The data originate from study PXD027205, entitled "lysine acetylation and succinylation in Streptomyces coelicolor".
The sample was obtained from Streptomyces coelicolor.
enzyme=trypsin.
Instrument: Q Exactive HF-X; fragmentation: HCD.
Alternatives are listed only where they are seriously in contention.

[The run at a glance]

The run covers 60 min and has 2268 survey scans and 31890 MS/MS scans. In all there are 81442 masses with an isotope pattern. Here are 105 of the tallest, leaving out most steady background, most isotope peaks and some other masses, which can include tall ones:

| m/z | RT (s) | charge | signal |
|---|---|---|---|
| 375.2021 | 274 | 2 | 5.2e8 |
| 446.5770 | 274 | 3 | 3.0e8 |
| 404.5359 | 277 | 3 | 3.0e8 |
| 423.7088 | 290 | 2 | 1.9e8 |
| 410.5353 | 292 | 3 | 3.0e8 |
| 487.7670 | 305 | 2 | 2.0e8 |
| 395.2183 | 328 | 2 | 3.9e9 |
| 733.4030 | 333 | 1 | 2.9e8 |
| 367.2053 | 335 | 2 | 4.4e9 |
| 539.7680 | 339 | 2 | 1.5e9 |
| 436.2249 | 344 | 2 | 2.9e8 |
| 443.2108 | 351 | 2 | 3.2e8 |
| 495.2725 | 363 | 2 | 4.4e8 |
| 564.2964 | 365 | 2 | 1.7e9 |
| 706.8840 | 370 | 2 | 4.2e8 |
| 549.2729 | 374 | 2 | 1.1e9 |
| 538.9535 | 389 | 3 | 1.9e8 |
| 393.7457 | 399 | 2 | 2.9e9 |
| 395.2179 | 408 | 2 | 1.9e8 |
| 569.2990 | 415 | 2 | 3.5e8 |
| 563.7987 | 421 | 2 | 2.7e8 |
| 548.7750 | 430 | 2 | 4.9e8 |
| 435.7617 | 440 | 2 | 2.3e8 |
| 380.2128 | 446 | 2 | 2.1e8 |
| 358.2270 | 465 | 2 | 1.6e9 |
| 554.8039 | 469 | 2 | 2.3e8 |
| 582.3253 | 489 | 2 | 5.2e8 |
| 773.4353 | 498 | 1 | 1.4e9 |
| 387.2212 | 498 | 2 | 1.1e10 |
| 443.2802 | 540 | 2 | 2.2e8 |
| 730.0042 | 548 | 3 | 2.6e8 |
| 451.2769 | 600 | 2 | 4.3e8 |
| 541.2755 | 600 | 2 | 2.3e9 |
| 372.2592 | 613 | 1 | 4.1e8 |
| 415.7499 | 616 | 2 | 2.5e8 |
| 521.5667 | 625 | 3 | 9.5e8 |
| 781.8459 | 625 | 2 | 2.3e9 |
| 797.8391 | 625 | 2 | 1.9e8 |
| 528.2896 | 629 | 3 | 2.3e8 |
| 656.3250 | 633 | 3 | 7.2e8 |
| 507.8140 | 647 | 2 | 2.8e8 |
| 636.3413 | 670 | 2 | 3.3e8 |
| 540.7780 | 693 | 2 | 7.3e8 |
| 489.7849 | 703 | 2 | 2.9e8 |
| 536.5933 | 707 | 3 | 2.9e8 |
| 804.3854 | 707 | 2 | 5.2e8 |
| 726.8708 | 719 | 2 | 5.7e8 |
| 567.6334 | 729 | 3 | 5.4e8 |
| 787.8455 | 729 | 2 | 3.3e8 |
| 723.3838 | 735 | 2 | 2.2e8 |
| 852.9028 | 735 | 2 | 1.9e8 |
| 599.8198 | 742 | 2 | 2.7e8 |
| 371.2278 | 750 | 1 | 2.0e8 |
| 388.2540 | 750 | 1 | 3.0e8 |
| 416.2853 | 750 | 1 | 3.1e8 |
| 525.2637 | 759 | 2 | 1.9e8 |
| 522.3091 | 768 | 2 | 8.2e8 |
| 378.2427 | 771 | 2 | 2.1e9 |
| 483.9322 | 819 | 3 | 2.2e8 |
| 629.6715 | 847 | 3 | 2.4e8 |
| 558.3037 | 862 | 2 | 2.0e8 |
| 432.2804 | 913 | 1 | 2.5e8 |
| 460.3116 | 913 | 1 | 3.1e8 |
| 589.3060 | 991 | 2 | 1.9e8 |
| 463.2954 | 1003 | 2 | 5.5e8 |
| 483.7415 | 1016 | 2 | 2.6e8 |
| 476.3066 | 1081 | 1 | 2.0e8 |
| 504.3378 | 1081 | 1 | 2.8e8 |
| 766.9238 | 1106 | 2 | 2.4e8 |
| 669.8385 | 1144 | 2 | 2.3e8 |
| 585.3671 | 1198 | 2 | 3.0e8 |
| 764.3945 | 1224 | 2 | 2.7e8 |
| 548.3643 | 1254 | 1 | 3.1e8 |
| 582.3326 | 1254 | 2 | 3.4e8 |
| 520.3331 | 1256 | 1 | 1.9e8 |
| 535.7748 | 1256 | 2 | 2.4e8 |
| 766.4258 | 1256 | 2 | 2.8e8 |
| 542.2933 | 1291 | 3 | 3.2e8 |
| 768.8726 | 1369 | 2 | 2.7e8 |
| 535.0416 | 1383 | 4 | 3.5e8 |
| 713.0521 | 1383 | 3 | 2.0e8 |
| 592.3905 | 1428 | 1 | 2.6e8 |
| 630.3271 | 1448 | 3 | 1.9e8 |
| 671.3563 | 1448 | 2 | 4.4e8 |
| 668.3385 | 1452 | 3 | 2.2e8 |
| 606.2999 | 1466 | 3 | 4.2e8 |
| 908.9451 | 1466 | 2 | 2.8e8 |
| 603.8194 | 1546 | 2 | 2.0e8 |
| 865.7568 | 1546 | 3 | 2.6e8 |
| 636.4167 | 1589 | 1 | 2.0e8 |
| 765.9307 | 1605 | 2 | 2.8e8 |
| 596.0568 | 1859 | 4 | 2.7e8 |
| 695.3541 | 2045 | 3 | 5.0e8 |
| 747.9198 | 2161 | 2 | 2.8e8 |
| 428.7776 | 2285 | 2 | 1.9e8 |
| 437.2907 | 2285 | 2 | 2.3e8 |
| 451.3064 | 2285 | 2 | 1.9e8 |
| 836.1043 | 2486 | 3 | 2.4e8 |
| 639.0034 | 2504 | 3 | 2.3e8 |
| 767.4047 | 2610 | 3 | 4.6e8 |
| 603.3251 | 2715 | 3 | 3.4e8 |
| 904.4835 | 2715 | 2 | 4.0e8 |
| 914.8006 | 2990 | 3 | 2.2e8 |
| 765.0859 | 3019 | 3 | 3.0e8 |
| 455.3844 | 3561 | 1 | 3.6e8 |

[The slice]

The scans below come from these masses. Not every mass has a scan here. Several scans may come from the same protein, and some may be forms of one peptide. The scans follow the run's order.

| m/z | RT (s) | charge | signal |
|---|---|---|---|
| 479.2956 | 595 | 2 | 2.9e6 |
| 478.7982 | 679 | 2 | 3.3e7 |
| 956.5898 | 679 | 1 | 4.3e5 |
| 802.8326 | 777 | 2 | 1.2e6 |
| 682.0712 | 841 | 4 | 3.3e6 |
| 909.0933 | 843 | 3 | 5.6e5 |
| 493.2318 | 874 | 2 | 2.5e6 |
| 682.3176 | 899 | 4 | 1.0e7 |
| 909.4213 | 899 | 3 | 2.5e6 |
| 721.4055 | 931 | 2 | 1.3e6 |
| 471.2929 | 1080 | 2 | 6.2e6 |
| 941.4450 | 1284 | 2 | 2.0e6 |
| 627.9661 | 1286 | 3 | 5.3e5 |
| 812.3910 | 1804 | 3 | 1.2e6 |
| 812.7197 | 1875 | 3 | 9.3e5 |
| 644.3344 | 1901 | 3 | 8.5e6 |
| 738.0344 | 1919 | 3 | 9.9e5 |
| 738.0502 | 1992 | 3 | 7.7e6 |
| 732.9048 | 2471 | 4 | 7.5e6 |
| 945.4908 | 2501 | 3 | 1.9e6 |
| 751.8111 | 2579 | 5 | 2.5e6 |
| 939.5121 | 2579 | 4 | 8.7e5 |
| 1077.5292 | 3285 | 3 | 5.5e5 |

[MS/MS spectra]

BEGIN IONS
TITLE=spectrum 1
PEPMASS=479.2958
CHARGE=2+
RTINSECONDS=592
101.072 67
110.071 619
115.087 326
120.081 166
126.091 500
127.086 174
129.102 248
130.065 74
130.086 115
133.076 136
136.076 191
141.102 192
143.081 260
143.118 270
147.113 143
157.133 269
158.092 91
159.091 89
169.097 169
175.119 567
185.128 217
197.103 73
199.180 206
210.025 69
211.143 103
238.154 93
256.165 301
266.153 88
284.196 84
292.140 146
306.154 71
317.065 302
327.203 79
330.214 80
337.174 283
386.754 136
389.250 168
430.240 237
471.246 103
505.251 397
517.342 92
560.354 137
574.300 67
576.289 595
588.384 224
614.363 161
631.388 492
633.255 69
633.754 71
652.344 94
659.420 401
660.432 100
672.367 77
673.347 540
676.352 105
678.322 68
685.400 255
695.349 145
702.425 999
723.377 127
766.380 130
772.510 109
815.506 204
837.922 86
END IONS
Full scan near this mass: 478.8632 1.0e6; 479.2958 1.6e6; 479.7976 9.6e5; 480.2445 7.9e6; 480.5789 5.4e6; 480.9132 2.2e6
Peaks accounted for: 175.12: y1 | 389.25: y3 | 560.35: y4 | 631.39: y5 | 702.43: y6 | 815.51: y7 | 143.08: b2 | 256.17: b3 | 327.20: b4 | 158.09: y1-17 | 614.36: y5-17 | 685.40: y6-17 | 238.15: b3-18 | 115.09: a2
Shortlist:
  AAIAAK[+43.0058]TLR	highly likely
Source protein: Aminotransferase (aspC, Q9L0L5)

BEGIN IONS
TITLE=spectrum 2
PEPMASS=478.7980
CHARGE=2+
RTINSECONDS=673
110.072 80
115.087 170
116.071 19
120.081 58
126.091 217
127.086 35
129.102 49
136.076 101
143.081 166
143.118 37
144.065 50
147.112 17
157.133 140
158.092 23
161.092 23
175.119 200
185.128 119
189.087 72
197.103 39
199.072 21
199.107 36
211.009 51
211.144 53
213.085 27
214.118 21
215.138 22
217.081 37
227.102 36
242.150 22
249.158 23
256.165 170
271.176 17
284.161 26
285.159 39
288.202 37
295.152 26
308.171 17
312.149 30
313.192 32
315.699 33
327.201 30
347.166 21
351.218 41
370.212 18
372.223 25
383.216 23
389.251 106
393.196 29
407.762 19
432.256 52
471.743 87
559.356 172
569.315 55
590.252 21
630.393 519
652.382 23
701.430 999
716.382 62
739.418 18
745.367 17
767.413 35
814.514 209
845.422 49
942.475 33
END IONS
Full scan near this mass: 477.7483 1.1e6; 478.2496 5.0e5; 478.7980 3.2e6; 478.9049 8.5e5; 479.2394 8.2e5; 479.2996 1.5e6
Relative to scan 1, this peptide measures about 1.00 Da lighter. Recurring here: scan 1's b2, b3, b4, y1 and y3. Shifted by that mass: scan 1's y4 to 559.36, y5 to 630.39, y6 to 701.43, y7 to 814.51.
Peaks accounted for: 175.12: y1 | 288.20: y2 | 389.25: y3 | 559.36: y4 | 630.39: y5 | 315.70: y5^2 | 701.43: y6 | 351.22: y6^2 | 814.51: y7 | 407.76: y7^2 | 143.08: b2 | 256.17: b3 | 327.20: b4 | 158.09: y1-17 | 271.18: y2-17 | 372.22: y3-17 | 115.09: a2 | 157.13: int(AI-28) | 185.13: int(AI) | 215.14: int(TL) | 242.15: int(AK[+42.0106]) | 126.09: imm(K(ac)-17) | 143.12: imm(K(ac))
Shortlist:
  AAIAAK[+42.0106]TLR	almost certain
Source protein: Aminotransferase (aspC, Q9L0L5)

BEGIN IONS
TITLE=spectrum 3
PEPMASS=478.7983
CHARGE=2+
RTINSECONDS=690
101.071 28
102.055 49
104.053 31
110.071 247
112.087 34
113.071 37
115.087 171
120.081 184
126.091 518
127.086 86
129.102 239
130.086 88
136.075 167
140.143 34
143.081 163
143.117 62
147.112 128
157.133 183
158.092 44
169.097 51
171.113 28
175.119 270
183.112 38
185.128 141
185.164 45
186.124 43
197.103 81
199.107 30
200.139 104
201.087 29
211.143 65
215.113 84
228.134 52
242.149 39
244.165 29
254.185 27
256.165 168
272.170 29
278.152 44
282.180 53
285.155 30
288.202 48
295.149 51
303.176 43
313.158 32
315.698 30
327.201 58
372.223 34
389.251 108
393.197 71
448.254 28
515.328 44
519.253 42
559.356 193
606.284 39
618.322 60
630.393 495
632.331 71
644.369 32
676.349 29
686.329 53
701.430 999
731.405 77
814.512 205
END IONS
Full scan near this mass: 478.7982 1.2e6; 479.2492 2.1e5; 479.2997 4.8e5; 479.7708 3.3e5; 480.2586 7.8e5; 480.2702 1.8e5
The same precursor as scan 2 and at about the same time. Shared peaks include scan 2's y1, y2, y3, y4, y5, y5^2, y6 and y7.
Peaks accounted for: 175.12: y1 | 288.20: y2 | 389.25: y3 | 559.36: y4 | 630.39: y5 | 315.70: y5^2 | 701.43: y6 | 814.51: y7 | 143.08: b2 | 256.17: b3 | 327.20: b4 | 158.09: y1-17 | 372.22: y3-17 | 115.09: a2 | 157.13: int(AI-28) | 185.13: int(AI) | 242.15: int(AK[+42.0106]) | 112.09: imm(R-17) | 126.09: imm(K(ac)-17) | 143.12: imm(K(ac))
Shortlist:
  AAIAAK[+42.0106]TLR	almost certain
Source protein: Aminotransferase (aspC, Q9L0L5)

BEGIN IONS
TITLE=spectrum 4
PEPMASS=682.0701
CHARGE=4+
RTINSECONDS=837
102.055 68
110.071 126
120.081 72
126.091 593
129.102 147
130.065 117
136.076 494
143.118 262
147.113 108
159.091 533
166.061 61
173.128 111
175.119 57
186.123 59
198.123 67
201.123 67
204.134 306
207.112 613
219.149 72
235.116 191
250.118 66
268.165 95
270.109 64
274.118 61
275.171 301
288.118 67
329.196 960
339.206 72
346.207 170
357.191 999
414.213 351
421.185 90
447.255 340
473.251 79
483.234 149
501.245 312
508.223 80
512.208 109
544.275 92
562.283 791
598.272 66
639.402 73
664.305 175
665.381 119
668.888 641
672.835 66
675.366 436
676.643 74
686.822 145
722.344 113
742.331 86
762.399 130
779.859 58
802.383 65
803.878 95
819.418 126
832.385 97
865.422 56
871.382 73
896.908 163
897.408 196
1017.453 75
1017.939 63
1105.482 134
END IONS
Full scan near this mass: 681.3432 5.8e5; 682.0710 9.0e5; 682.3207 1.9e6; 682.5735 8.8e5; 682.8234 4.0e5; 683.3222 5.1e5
Peaks accounted for: 147.11: y1 | 204.13: y2 | 275.17: y3 | 346.21: y4 | 447.26: y5 | 562.28: y6 | 675.37: y7 | 762.40: y8 | 819.42: y9 | 421.19: b3 | 508.22: b4 | 742.33: b6 | 1105.48: b9 | 686.82: b11^2 | 722.34: b12^2 | 803.88: b13^2 | 832.39: b14^2 | 896.91: b15^2 | 598.27: b15^3 | 129.10: y1-18 | 186.12: y2-18 | 544.28: y6-18 | 207.11: a2 | 173.13: int(SL-28) | 201.12: int(SL) | 268.17: int(PK[+42.0106]) | 270.11: int(DTA-18) | 274.12: int(WS) | 288.12: int(DTA) | 102.06: imm(E) | 110.07: imm(H) | 126.09: imm(K(ac)-17) | 136.08: imm(Y) | 143.12: imm(K(ac)) | 159.09: imm(W) | 897.41: b15^2 iso1
Shortlist:
  AYWSPHPEHPK[+42.0106]AYGENGSLDTAAGK	almost certain
Source protein: Dehydrogenase (SCO3835, Q9XA29)

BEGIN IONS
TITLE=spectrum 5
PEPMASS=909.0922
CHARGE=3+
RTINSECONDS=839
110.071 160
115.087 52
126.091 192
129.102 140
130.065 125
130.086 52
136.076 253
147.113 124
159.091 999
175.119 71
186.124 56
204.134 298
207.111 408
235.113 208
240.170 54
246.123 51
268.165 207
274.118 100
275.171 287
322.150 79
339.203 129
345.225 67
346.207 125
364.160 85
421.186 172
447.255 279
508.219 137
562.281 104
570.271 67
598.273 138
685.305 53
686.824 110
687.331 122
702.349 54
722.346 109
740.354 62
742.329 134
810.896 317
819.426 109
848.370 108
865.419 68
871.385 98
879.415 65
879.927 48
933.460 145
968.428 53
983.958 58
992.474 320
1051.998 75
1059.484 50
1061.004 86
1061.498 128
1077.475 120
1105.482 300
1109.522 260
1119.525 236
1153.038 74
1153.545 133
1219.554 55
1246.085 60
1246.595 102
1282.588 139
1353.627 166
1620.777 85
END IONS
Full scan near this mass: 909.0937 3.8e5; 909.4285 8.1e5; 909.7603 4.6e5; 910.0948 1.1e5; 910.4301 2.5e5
The same neutral mass as scan 4, at another charge and at about the same time. Shared peaks include that scan's b12^2, y1, y2, y3, y4, y5, y6 and y9.
Peaks accounted for: 147.11: y1 | 204.13: y2 | 275.17: y3 | 346.21: y4 | 447.26: y5 | 562.28: y6 | 819.43: y9 | 933.46: y10 | 1119.53: y12 | 1282.59: y13 | 1353.63: y14 | 1620.78: y16 | 810.90: y16^2 | 879.42: y17^2 | 992.47: y19^2 | 1061.00: y20^2 | 1109.52: y21^2 | 1153.04: y22^2 | 1246.09: y23^2 | 421.19: b3 | 508.22: b4 | 742.33: b6 | 968.43: b8 | 1105.48: b9 | 686.82: b11^2 | 722.35: b12^2 | 129.10: y1-18 | 130.09: y1-17 | 186.12: y2-18 | 983.96: y19-17^2 | 1052.00: y20-18^2 | 207.11: a2 | 240.17: int(PK[+42.0106]-28) | 246.12: int(WS-28) | 268.17: int(PK[+42.0106]) | 274.12: int(WS) | 322.15: int(SPH) | 339.20: int(PK[+42.0106]A) | 364.16: int(HPE) | 598.27: int(PHPEH) | 110.07: imm(H) | 126.09: imm(K(ac)-17) | 136.08: imm(Y) | 159.09: imm(W) | 687.33: b11^2 iso1 | 1061.50: y20^2 iso1 | 1153.55: y22^2 iso1 | 1246.60: y23^2 iso1
Shortlist:
  AYWSPHPEHPK[+42.0106]AYGENGSLDTAAGK	almost certain
Source protein: Dehydrogenase (SCO3835, Q9XA29)

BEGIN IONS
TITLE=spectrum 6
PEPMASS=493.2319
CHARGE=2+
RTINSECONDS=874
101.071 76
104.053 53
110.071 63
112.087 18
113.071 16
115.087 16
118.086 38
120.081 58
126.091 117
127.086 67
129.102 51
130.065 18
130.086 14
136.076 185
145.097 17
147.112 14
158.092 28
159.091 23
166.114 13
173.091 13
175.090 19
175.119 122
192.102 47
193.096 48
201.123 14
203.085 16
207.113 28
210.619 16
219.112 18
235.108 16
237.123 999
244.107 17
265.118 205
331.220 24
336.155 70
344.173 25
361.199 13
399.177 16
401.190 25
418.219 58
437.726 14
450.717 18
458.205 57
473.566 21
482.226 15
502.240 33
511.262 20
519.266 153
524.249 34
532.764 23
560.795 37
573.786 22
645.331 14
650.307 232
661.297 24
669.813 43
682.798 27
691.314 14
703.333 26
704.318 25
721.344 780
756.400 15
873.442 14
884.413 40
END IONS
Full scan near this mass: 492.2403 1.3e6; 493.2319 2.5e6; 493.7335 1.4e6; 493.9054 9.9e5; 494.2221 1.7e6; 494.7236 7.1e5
Peaks accounted for: 175.12: y1 | 361.20: y2 | 418.22: y3 | 519.27: y4 | 650.31: y5 | 721.34: y6 | 884.41: y7 | 265.12: b2 | 336.16: b3 | 158.09: y1-17 | 344.17: y2-17 | 401.19: y3-17 | 502.24: y4-17 | 703.33: y6-18 | 704.32: y6-17 | 237.12: a2 | 175.09: int(AM-28) | 203.09: int(AM) | 207.11: int(YA-28) | 235.11: int(YA) | 244.11: int(GW) | 104.05: imm(M) | 112.09: imm(R-17) | 136.08: imm(Y) | 159.09: imm(W)
Shortlist:
  TYAMTGWR	almost certain
Source protein: Aminotransferase (aspC, Q9L0L5)

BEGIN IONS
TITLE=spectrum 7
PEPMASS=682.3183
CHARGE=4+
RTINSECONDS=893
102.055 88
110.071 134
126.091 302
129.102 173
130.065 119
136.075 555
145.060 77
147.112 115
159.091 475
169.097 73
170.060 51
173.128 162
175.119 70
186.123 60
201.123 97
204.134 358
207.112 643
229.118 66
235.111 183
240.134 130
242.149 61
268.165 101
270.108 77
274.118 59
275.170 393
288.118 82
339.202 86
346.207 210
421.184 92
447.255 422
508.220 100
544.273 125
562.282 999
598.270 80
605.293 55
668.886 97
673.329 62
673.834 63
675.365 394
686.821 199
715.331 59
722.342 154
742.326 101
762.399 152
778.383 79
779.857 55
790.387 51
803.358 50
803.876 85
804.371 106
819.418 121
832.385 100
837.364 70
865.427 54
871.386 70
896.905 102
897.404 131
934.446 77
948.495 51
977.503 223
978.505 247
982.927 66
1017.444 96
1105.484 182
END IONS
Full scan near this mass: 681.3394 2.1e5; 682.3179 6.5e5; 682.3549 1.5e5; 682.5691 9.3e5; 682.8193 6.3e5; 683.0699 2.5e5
Relative to scan 5, the neutral mass is about 0.99 Da heavier. Recurring here: that scan's b9, y1, y2, y3, y4, y5, y6 and y9.
Peaks accounted for: 147.11: y1 | 204.13: y2 | 275.17: y3 | 346.21: y4 | 447.26: y5 | 562.28: y6 | 675.37: y7 | 762.40: y8 | 819.42: y9 | 421.18: b3 | 508.22: b4 | 742.33: b6 | 1105.48: b9 | 804.37: b13^2 | 897.40: b15^2 | 982.93: b17^2 | 129.10: y1-18 | 186.12: y2-18 | 544.27: y6-18 | 1017.44: b18-18^2 | 207.11: a2 | 145.06: int(GS) | 173.13: int(SL-28) | 201.12: int(SL) | 229.12: int(LD) | 270.11: int(DTA-18) | 274.12: int(WS) | 288.12: int(DTA) | 598.27: int(PHPEH) | 102.06: imm(E) | 110.07: imm(H) | 136.08: imm(Y) | 159.09: imm(W)
Shortlist:
  AYWSPHPEHPK[+43.0058]AYGENGSLDTAAGK	highly likely
Source protein: Dehydrogenase (SCO3835, Q9XA29)

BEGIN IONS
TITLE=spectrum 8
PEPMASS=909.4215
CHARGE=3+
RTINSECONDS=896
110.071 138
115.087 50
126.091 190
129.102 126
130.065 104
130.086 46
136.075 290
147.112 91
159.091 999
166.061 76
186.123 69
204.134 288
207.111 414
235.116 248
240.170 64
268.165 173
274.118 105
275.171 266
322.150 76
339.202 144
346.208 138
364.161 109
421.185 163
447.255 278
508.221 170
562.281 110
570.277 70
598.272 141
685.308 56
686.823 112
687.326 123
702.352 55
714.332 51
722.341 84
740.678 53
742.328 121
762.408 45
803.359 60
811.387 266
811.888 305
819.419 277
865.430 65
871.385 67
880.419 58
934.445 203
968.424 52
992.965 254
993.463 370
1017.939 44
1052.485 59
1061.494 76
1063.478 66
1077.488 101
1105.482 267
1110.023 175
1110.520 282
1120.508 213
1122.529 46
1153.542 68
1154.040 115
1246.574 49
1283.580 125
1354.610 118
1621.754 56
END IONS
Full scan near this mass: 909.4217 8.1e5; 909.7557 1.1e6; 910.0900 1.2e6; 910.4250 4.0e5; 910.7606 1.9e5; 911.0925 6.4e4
The same neutral mass as scan 7, in a different charge state and at about the same time. Shared peaks include that scan's b9, y1, y2, y3, y4, y5, y6 and y9.
Peaks accounted for: 147.11: y1 | 204.13: y2 | 275.17: y3 | 346.21: y4 | 447.26: y5 | 562.28: y6 | 819.42: y9 | 811.39: y16^2 | 992.97: y19^2 | 1061.49: y20^2 | 1110.02: y21^2 | 1153.54: y22^2 | 1246.57: y23^2 | 421.19: b3 | 508.22: b4 | 742.33: b6 | 968.42: b8 | 1105.48: b9 | 687.33: b11^2 | 129.10: y1-18 | 130.09: y1-17 | 186.12: y2-18 | 1052.49: y20-18^2 | 714.33: b12-17^2 | 1017.94: b18-17^2 | 207.11: a2 | 1077.49: a9 | 274.12: int(WS) | 322.15: int(SPH) | 364.16: int(HPE) | 598.27: int(PHPEH) | 110.07: imm(H) | 136.08: imm(Y) | 159.09: imm(W) | 811.89: y16^2 iso1 | 993.46: y19^2 iso1 | 1110.52: y21^2 iso1 | 1154.04: y22^2 iso1
Shortlist:
  AYWSPHPEHPK[+43.0058]AYGENGSLDTAAGK	highly likely
Source protein: Dehydrogenase (SCO3835, Q9XA29)

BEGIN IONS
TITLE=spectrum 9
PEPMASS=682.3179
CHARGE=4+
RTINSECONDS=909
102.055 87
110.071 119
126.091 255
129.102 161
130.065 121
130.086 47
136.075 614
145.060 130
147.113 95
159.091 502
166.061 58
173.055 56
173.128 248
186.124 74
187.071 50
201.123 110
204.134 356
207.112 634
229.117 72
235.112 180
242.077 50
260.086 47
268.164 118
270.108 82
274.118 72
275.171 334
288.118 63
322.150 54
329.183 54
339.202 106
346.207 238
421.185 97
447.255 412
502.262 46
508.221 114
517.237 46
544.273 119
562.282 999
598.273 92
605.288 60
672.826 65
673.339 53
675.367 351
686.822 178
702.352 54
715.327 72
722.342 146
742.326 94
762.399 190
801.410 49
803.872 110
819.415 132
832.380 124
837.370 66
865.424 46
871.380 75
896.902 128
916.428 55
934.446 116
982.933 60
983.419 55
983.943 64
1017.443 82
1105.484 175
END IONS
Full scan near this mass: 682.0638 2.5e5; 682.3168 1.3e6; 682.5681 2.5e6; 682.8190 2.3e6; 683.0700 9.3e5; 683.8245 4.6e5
Same neutral mass as scan 8, at another charge and at about the same time. Shared peaks include that scan's b9, y1, y2, y3, y4, y5, y6 and y9.
Peaks accounted for: 147.11: y1 | 204.13: y2 | 275.17: y3 | 346.21: y4 | 447.26: y5 | 562.28: y6 | 675.37: y7 | 762.40: y8 | 819.42: y9 | 421.19: b3 | 508.22: b4 | 742.33: b6 | 1105.48: b9 | 982.93: b17^2 | 129.10: y1-18 | 130.09: y1-17 | 186.12: y2-18 | 329.18: y4-17 | 544.27: y6-18 | 801.41: y9-18 | 916.43: y10-17 | 1017.44: b18-18^2 | 207.11: a2 | 145.06: int(GS) | 173.13: int(SL-28) | 187.07: int(GE) | 201.12: int(SL) | 229.12: int(LD) | 270.11: int(DTA-18) | 274.12: int(WS) | 288.12: int(DTA) | 322.15: int(SPH) | 598.27: int(PHPEH) | 102.06: imm(E) | 110.07: imm(H) | 136.08: imm(Y) | 159.09: imm(W)
Shortlist:
  AYWSPHPEHPK[+43.0058]AYGENGSLDTAAGK	highly likely
Source protein: Dehydrogenase (SCO3835, Q9XA29)

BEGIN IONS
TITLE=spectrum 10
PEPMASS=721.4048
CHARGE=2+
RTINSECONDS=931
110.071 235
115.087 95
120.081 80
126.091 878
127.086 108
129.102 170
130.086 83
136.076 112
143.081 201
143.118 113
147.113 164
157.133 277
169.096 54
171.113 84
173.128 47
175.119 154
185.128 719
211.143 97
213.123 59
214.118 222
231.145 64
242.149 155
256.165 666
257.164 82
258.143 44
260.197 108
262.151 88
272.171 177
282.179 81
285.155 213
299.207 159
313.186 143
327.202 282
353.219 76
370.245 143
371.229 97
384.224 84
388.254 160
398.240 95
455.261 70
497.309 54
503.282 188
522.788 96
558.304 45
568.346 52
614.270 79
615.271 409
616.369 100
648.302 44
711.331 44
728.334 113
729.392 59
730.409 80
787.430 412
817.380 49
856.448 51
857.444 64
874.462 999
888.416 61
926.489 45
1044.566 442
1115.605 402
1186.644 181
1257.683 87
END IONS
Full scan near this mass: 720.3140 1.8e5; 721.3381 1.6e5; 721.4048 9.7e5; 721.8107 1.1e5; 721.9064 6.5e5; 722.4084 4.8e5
Peaks accounted for: 147.11: y1 | 388.25: y4 | 503.28: y5 | 616.37: y6 | 730.41: y7 | 787.43: y8 | 874.46: y9 | 1044.57: y11 | 522.79: y11^2 | 1115.61: y12 | 558.30: y12^2 | 143.08: b2 | 214.12: b3 | 327.20: b4 | 398.24: b5 | 568.35: b7 | 129.10: y1-18 | 130.09: y1-17 | 299.21: y3-18 | 370.25: y4-18 | 371.23: y4-17 | 856.45: y9-18 | 115.09: a2 | 242.15: int(AAV) | 256.17: int(AAL) | 258.14: int(AVS) | 285.16: int(GNL)
Shortlist:
  AAALAAVSGNLDAVAK	almost certain
Source protein: Aminotransferase (aspC, Q9L0L5)

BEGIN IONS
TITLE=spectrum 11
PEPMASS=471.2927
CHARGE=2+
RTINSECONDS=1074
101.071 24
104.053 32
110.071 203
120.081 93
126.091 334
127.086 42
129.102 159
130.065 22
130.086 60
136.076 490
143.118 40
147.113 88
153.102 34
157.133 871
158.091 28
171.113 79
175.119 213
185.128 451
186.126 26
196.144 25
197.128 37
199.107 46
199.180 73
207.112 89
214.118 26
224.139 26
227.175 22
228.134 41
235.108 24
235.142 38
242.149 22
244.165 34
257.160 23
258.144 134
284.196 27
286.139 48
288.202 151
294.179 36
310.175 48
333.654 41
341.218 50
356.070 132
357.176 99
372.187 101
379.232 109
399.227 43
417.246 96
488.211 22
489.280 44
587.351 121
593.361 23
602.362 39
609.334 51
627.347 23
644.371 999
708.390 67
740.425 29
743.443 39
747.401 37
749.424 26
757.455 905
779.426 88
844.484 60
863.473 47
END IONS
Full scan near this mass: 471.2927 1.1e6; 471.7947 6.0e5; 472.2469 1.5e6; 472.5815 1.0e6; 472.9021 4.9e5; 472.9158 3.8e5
Peaks accounted for: 175.12: y1 | 288.20: y2 | 417.25: y3 | 587.35: y4 | 294.18: y4^2 | 644.37: y5 | 757.46: y6 | 379.23: y6^2 | 185.13: b2 | 158.09: y1-17 | 627.35: y5-17 | 740.43: y6-17 | 157.13: a2 | 171.11: int(LG) | 199.18: int(LL-28) | 227.18: int(LL) | 228.13: int(GK[+42.0106]) | 284.20: int(LLG) | 341.22: int(LGK[+42.0106]) | 357.18: int(GK[+42.0106]E) | 126.09: imm(K(ac)-17) | 143.12: imm(K(ac))
Shortlist:
  ALLGK[+42.0106]EIR	almost certain
Source protein: Aminotransferase (aspC, Q9L0L5)

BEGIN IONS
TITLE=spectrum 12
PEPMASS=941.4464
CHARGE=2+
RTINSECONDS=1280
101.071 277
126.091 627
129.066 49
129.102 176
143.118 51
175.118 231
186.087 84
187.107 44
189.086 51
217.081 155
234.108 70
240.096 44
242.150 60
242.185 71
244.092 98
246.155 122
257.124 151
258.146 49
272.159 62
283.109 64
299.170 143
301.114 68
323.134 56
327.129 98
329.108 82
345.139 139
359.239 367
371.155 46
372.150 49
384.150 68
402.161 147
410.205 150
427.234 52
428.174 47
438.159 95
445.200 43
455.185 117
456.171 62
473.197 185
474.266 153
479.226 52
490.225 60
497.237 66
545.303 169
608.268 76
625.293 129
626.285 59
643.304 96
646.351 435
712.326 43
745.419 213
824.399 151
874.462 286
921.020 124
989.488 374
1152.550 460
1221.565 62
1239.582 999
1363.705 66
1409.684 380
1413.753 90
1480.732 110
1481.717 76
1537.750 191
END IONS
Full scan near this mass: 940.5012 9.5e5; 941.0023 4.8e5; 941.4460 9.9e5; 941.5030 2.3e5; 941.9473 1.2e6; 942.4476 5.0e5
Peaks accounted for: 175.12: y1 | 246.16: y2 | 359.24: y3 | 474.27: y4 | 545.30: y5 | 646.35: y6 | 745.42: y7 | 874.46: y8 | 989.49: y9 | 1152.55: y10 | 1239.58: y11 | 1409.68: y12 | 1480.73: y13 | 1537.75: y14 | 217.08: b2 | 345.14: b3 | 402.16: b4 | 473.20: b5 | 643.30: b6 | 1221.57: y11-18 | 824.40: y15-18^2 | 327.13: b3-18 | 384.15: b4-18 | 455.19: b5-18 | 456.17: b5-17 | 625.29: b6-18 | 712.33: b7-18 | 189.09: a2 | 445.20: a5 | 129.07: int(GA) | 186.09: int(QG) | 242.15: int(AK[+42.0106]) | 244.09: int(DQ) | 257.12: int(QGA) | 258.15: int(K[+42.0106]S) | 272.16: int(VTA) | 299.17: int(GAK[+42.0106]) | 301.11: int(DQG) | 372.15: int(DQGA) | 101.07: imm(Q) | 126.09: imm(K(ac)-17) | 143.12: imm(K(ac))
Shortlist:
  TDQGAK[+42.0106]SYDEVTADLAR	almost certain
Source protein: Dehydrogenase (SCO3835, Q9XA29)

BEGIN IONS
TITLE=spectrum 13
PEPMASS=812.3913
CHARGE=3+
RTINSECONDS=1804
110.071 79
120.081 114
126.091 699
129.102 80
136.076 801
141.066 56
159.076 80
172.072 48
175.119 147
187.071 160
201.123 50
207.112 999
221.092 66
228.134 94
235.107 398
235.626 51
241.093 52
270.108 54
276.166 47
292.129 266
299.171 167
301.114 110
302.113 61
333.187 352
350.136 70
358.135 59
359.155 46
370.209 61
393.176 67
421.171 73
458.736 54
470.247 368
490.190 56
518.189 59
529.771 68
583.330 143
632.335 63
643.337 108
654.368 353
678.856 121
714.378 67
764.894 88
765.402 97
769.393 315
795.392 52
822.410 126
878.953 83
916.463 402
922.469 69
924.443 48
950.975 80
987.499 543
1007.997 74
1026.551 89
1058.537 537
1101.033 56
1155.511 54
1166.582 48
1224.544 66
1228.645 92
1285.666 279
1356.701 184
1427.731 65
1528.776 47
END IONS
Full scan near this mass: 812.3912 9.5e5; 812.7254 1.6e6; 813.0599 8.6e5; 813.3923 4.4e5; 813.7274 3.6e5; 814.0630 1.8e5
Peaks accounted for: 175.12: y1 | 276.17: y2 | 333.19: y3 | 470.25: y4 | 235.63: y4^2 | 583.33: y5 | 654.37: y6 | 769.39: y7 | 916.46: y8 | 458.74: y8^2 | 987.50: y9 | 1058.54: y10 | 529.77: y10^2 | 1228.65: y11 | 1285.67: y12 | 643.34: y12^2 | 1356.70: y13 | 678.86: y13^2 | 1427.73: y14 | 714.38: y14^2 | 1528.78: y15 | 764.89: y15^2 | 822.41: y16^2 | 878.95: y17^2 | 922.47: y18^2 | 950.98: y19^2 | 1008.00: y20^2 | 1101.03: y22^2 | 235.11: b2 | 292.13: b3 | 421.17: b4 | 518.19: b5-17 | 207.11: a2 | 393.18: a4 | 141.07: int(GT-18) | 159.08: int(GT) | 172.07: int(NG) | 187.07: int(GE) | 201.12: int(SL) | 221.09: int(YG) | 228.13: int(GK[+42.0106]) | 299.17: int(AGK[+42.0106]) | 301.11: int(GEN) | 350.14: int(YGE) | 358.14: int(GENG) | 359.16: int(DTAA) | 370.21: int(AAGK[+42.0106]) | 110.07: imm(H) | 120.08: imm(F) | 126.09: imm(K(ac)-17) | 136.08: imm(Y) | 765.40: y15^2 iso1
Shortlist:
  AYGENGSLDTAAGK[+42.0106]AAFDALHGTR	almost certain
Source protein: Dehydrogenase (SCO3835, Q9XA29)

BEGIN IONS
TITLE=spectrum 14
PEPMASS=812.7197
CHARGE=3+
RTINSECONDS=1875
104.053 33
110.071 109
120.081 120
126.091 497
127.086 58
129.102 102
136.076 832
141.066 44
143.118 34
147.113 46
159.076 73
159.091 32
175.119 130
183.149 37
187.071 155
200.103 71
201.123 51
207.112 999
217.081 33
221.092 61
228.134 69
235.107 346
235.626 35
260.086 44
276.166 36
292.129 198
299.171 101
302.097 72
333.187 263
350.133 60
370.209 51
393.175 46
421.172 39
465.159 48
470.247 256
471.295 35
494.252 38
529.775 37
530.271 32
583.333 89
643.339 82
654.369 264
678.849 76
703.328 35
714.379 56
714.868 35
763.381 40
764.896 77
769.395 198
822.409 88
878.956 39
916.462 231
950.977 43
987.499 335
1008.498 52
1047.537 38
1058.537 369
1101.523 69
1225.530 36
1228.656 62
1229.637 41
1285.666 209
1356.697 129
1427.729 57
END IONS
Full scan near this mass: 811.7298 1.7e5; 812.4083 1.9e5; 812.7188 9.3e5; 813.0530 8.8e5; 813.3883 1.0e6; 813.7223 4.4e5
Relative to scan 13, the neutral mass is about 0.99 Da heavier. Shared peaks include that scan's y13, y13^2, y14, y14^2, y15^2, y16^2, y17^2 and y19^2. Shifted by that mass, divided by the ion's charge: that scan's y20^2 to 1008.50, y22^2 to 1101.52.
Peaks accounted for: 175.12: y1 | 276.17: y2 | 333.19: y3 | 470.25: y4 | 235.63: y4^2 | 583.33: y5 | 654.37: y6 | 769.40: y7 | 916.46: y8 | 987.50: y9 | 494.25: y9^2 | 1058.54: y10 | 529.78: y10^2 | 1228.66: y11 | 1285.67: y12 | 643.34: y12^2 | 1356.70: y13 | 678.85: y13^2 | 1427.73: y14 | 714.38: y14^2 | 764.90: y15^2 | 822.41: y16^2 | 878.96: y17^2 | 950.98: y19^2 | 1008.50: y20^2 | 1101.52: y22^2 | 235.11: b2 | 292.13: b3 | 421.17: b4 | 207.11: a2 | 393.18: a4 | 141.07: int(GT-18) | 159.08: int(GT) | 187.07: int(GE) | 200.10: int(AAG) | 201.12: int(SL) | 217.08: int(DT) | 221.09: int(YG) | 228.13: int(GK[+42.0106]) | 260.09: int(N[+0.9840]GS) | 299.17: int(AGK[+42.0106]) | 302.10: int(GEN[+0.9840]) | 350.13: int(YGE) | 370.21: int(AAGK[+42.0106]) | 465.16: int(YGEN[+0.9840]) | 110.07: imm(H) | 120.08: imm(F) | 126.09: imm(K(ac)-17) | 136.08: imm(Y) | 143.12: imm(K(ac))
Shortlist:
  AYGEN[+0.9840]GSLDTAAGK[+42.0106]AAFDALHGTR	highly likely
Source protein: Dehydrogenase (SCO3835, Q9XA29)

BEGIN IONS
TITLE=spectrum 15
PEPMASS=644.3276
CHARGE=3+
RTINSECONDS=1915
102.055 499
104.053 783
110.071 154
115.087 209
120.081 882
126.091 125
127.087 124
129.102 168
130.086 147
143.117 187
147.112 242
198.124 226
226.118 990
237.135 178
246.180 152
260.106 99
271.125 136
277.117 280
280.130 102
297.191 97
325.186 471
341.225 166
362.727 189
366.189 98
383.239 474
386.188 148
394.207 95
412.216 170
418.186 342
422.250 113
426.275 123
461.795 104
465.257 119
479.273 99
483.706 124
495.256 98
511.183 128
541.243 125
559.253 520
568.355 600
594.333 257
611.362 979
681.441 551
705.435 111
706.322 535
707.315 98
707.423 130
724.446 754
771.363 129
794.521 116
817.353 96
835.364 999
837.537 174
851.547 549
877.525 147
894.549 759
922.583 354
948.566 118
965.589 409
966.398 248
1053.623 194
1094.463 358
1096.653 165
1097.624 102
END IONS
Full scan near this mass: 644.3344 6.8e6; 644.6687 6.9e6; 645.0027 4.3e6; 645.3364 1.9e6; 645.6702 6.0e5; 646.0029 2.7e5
Peaks accounted for: -
Shortlist: no peptide assigned

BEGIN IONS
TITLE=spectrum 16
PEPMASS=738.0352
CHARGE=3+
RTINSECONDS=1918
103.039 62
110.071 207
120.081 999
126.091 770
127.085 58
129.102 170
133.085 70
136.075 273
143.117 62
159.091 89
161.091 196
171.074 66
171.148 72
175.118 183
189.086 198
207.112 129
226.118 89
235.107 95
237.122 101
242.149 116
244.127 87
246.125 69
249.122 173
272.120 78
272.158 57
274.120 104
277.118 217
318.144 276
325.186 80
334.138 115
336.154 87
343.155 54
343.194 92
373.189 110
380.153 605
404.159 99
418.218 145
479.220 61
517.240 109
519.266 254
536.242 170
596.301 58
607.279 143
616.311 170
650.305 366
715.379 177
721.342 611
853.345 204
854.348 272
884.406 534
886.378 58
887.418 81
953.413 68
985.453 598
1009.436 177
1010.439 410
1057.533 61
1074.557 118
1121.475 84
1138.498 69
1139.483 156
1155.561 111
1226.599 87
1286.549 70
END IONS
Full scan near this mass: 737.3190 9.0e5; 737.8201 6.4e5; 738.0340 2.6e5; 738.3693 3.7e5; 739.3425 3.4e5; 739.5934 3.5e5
Against scan 6, this peptide measures about 1226.63 Da heavier. Shared peaks include scan 6's y1, y3, y4, y5, y6 and y7.
Peaks accounted for: 175.12: y1 | 418.22: y3 | 519.27: y4 | 650.31: y5 | 721.34: y6 | 884.41: y7 | 985.45: y8 | 1155.56: y9 | 1226.60: y10 | 244.13: b2 | 404.16: b3 | 517.24: b4 | 616.31: b5 | 715.38: b6 | 887.42: b8 | 1057.53: b10 | 226.12: b2-18 | 318.14: int(TYA-18) | 325.19: int(AK[+42.0106]T-18) | 336.15: int(TYA) | 343.19: int(AK[+42.0106]T) | 373.19: int(C[+57.0215]IV) | 126.09: imm(K(ac)-17) | 136.08: imm(Y) | 143.12: imm(K(ac)) | 159.09: imm(W)
Shortlist:
  DKC[+57.0215]IVVN[+0.9840]GVAK[+42.0106]TYAMTGWR	highly likely
Source protein: Aminotransferase (aspC, Q9L0L5)

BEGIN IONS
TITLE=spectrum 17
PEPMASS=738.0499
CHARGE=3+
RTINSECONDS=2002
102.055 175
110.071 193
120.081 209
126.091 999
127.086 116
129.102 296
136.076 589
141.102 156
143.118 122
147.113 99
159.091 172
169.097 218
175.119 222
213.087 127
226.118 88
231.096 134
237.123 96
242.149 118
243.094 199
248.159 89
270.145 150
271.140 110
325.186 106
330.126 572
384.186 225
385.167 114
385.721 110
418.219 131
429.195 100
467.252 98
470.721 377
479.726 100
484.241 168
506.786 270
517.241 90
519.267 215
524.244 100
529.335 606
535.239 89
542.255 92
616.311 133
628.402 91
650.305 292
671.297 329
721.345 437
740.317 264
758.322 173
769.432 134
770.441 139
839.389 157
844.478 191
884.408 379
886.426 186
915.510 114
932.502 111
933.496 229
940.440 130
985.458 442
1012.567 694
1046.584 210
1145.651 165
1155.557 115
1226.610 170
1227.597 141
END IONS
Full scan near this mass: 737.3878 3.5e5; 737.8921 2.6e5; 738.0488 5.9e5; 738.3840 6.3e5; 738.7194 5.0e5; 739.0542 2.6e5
Peaks accounted for: 175.12: y1 | 418.22: y3 | 519.27: y4 | 650.31: y5 | 721.35: y6 | 884.41: y7 | 985.46: y8 | 1155.56: y9 | 1226.61: y10 | 517.24: b4 | 616.31: b5 | 226.12: b2-18 | 271.14: int(VNG) | 126.09: imm(K(ac)-17) | 136.08: imm(Y) | 143.12: imm(K(ac)) | 159.09: imm(W)
Shortlist:
  DKC[+57.0215]IVVNGVAK[+42.0106]TYAMTGWR via the M+1 peak	more likely than not
  DKC[+57.0215]IVVN[+0.9840]GVAK[+42.0106]TYAMTGWR	less likely
A deamidated peptide is hard to tell from a heavier isotope of the unmodified one.
Source protein: Aminotransferase (aspC, Q9L0L5)

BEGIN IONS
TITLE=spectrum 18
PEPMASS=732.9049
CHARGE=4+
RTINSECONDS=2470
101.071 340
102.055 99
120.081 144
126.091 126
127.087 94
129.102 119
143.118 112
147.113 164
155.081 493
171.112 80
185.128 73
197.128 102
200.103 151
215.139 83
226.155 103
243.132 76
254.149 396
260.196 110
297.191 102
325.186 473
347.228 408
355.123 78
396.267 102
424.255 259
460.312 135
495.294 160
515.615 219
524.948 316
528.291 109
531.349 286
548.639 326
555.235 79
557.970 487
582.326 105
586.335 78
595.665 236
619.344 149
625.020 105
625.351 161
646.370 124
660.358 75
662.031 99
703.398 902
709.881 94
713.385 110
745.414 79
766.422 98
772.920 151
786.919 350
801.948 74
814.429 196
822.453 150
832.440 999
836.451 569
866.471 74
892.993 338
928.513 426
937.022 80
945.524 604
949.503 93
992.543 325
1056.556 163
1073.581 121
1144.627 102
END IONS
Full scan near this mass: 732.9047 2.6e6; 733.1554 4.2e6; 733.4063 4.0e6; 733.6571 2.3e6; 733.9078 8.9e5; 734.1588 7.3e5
Peaks accounted for: -
Shortlist: no confident match

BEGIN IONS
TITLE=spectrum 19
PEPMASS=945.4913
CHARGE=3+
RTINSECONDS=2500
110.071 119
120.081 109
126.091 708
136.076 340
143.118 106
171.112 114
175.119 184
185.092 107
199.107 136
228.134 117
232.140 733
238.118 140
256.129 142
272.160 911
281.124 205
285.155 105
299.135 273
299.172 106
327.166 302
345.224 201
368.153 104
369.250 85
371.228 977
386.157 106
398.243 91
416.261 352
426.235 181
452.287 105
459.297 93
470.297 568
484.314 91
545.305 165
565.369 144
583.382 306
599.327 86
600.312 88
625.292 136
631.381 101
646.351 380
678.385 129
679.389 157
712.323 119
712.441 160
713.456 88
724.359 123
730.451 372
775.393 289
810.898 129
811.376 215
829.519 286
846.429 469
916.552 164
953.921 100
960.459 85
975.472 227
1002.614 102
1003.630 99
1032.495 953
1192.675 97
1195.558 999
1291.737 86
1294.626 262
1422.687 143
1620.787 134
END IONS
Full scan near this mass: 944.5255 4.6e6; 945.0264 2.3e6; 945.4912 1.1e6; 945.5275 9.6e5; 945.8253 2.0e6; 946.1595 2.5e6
Peaks accounted for: 175.12: y1 | 232.14: y2 | 345.22: y3 | 416.26: y4 | 545.31: y5 | 646.35: y6 | 775.39: y7 | 846.43: y8 | 975.47: y9 | 1032.50: y10 | 1195.56: y11 | 1294.63: y12 | 1422.69: y14 | 1620.79: y16 | 810.90: y16^2 | 272.16: b2 | 371.23: b3 | 470.30: b4 | 583.38: b5 | 730.45: b6 | 829.52: b7 | 916.55: b8 | 452.29: b4-18 | 565.37: b5-18 | 712.44: b6-18 | 599.33: b11-17^2 | 171.11: int(AV) | 185.09: int(SP) | 199.11: int(PT) | 228.13: int(GAV) | 238.12: int(PTG-18) | 256.13: int(PTG) | 281.12: int(PSN-18) | 299.14: int(PSN) | 327.17: int(PTGA) | 369.25: int(K[+42.0106]VV) | 426.24: int(PTGAV) | 459.30: int(VVLF) | 120.08: imm(F) | 126.09: imm(K(ac)-17) | 136.08: imm(Y) | 143.12: imm(K(ac))
Shortlist:
  TK[+42.0106]VVLFVSPSNPTGAVYGEAETEAIGR	almost certain
Source protein: Aminotransferase (aspC, Q9L0L5)

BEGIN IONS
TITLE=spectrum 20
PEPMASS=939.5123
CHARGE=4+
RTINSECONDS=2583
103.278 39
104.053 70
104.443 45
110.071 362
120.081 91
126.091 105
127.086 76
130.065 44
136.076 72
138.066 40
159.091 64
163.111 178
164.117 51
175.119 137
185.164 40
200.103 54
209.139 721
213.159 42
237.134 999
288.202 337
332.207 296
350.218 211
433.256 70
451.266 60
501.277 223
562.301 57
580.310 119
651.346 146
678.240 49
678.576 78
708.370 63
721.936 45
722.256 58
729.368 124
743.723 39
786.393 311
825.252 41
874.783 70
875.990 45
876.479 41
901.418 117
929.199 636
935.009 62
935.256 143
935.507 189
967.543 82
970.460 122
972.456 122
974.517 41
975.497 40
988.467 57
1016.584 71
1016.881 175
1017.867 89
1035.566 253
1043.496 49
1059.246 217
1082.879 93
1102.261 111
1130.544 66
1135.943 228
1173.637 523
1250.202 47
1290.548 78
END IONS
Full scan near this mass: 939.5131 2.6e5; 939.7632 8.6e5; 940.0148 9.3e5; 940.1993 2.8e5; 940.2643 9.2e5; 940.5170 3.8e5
Peaks accounted for: 175.12: y1 | 288.20: y2 | 433.26: y11^3 | 875.99: y16^2 | 929.20: y26^3 | 967.54: y27^3 | 1035.57: y29^3 | 1059.25: y30^3 | 1102.26: y31^3 | 1135.94: y32^3 | 1173.64: y33^3 | 237.13: b2 | 350.22: b3 | 451.27: b4 | 580.31: b5 | 651.35: b6 | 708.37: b7 | 970.46: b9 | 332.21: b3-18 | 562.30: b5-18 | 209.14: a2 | 935.01: prec-18^4 | 935.26: prec-17^4 | 185.16: int(VL-28) | 213.16: int(VL) | 110.07: imm(H) | 120.08: imm(F) | 126.09: imm(K(ac)-17) | 935.51: prec-17^4 iso1
Shortlist:
  HVLTEAGFDPNLVALAAERPGEGIAK[+42.0106]TLATRPEIR	highly likely
Source protein: Dehydrogenase (SCO3835, Q9XA29)

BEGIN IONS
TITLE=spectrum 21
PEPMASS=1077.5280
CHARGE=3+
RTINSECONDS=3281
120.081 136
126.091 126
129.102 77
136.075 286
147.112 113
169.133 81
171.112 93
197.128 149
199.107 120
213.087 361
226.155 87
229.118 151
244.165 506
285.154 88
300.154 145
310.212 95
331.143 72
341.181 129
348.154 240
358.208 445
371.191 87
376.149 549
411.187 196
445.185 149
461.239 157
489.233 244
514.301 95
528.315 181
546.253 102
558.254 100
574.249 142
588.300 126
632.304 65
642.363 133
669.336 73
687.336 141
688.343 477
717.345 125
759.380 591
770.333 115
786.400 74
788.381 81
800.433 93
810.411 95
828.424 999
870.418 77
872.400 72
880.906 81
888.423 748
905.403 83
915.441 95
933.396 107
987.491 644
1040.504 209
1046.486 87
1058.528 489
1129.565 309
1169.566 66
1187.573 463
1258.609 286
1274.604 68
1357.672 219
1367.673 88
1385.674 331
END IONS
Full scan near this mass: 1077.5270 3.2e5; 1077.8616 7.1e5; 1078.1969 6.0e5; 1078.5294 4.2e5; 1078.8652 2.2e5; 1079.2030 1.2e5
Peaks accounted for: 147.11: y1 | 244.17: y2 | 358.21: y3 | 528.32: y4 | 688.34: y5 | 759.38: y6 | 888.42: y7 | 987.49: y8 | 1058.53: y9 | 1129.57: y10 | 1258.61: y11 | 1357.67: y12 | 197.13: b2 | 310.21: b3 | 514.30: b5 | 642.36: b7 | 828.42: b9 | 1040.50: b11 | 1187.57: b12 | 1385.67: b14 | 129.10: y1-18 | 226.16: y2-18 | 341.18: y3-17 | 870.42: y7-18 | 810.41: b9-18 | 1169.57: b12-18 | 169.13: a2 | 800.43: a9 | 171.11: int(IG) | 199.11: int(PT) | 213.09: int(PD) | 229.12: int(VE) | 285.15: int(K[+42.0106]N) | 300.15: int(VEA) | 331.14: int(C[+57.0215]K[+42.0106]) | 371.19: int(VEAA) | 376.15: int(PDY) | 411.19: int(PTPD) | 445.19: int(C[+57.0215]K[+42.0106]N) | 489.23: int(PDYI) | 558.25: int(PDFPT) | 574.25: int(PTPDY) | 588.30: int(PDYIV) | 687.34: int(PTPDYI) | 717.35: int(PDYIVE) | 120.08: imm(F) | 126.09: imm(K(ac)-17) | 136.08: imm(Y)
Shortlist:
  PVIGFGAGEPDFPTPDYIVEAAVEAC[+57.0215]K[+42.0106]NPK	almost certain
Source protein: Aminotransferase (aspC, Q9L0L5)

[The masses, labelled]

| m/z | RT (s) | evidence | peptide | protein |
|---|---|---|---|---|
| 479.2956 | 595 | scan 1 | AAIAAK[+43.0058]TLR | aspC |
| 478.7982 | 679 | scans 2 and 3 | AAIAAK[+42.0106]TLR | aspC |
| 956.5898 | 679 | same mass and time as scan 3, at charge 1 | AAIAAK[+42.0106]TLR | aspC |
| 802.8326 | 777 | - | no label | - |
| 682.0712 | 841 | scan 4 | AYWSPHPEHPK[+42.0106]AYGENGSLDTAAGK | Dehydrogenase (Q9XA29) |
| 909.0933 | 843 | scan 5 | AYWSPHPEHPK[+42.0106]AYGENGSLDTAAGK | Dehydrogenase (Q9XA29) |
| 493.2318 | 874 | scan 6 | TYAMTGWR | aspC |
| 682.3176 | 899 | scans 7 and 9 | AYWSPHPEHPK[+43.0058]AYGENGSLDTAAGK | Dehydrogenase (Q9XA29) |
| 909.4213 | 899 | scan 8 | AYWSPHPEHPK[+43.0058]AYGENGSLDTAAGK | Dehydrogenase (Q9XA29) |
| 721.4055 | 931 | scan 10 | AAALAAVSGNLDAVAK | aspC |
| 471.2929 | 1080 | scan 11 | ALLGK[+42.0106]EIR | aspC |
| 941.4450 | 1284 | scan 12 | TDQGAK[+42.0106]SYDEVTADLAR | Dehydrogenase (Q9XA29) |
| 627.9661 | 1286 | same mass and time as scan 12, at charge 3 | TDQGAK[+42.0106]SYDEVTADLAR | Dehydrogenase (Q9XA29) |
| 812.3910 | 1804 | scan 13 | AYGENGSLDTAAGK[+42.0106]AAFDALHGTR | Dehydrogenase (Q9XA29) |
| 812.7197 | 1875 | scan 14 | AYGEN[+0.9840]GSLDTAAGK[+42.0106]AAFDALHGTR | Dehydrogenase (Q9XA29) |
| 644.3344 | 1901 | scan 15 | no label | - |
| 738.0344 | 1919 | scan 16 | DKC[+57.0215]IVVN[+0.9840]GVAK[+42.0106]TYAMTGWR | aspC |
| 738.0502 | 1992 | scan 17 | DKC[+57.0215]IVVNGVAK[+42.0106]TYAMTGWR via the M+1 peak (uncertain) | aspC |
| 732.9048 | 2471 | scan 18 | no label | - |
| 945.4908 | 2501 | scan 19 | TK[+42.0106]VVLFVSPSNPTGAVYGEAETEAIGR | aspC |
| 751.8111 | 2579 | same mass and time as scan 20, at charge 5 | HVLTEAGFDPNLVALAAERPGEGIAK[+42.0106]TLATRPEIR | Dehydrogenase (Q9XA29) |
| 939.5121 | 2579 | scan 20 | HVLTEAGFDPNLVALAAERPGEGIAK[+42.0106]TLATRPEIR | Dehydrogenase (Q9XA29) |
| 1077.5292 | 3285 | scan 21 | PVIGFGAGEPDFPTPDYIVEAAVEAC[+57.0215]K[+42.0106]NPK | aspC |

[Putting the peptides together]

- Scans 1, 2, 3, 6, 10, 11, 16, 17, 19 and 21: 7 peptides of Aminotransferase (aspC, Q9L0L5). These scans cover residues 40-69, 84-92, 174-200, 237-255, 286-301 and 340-347 of its 408 residues.
- Scans 4, 5, 7, 8, 9, 12, 13, 14 and 20: 4 peptides of Dehydrogenase (SCO3835, Q9XA29). These scans cover residues 29-63, 254-288 and 363-379 of its 563 residues.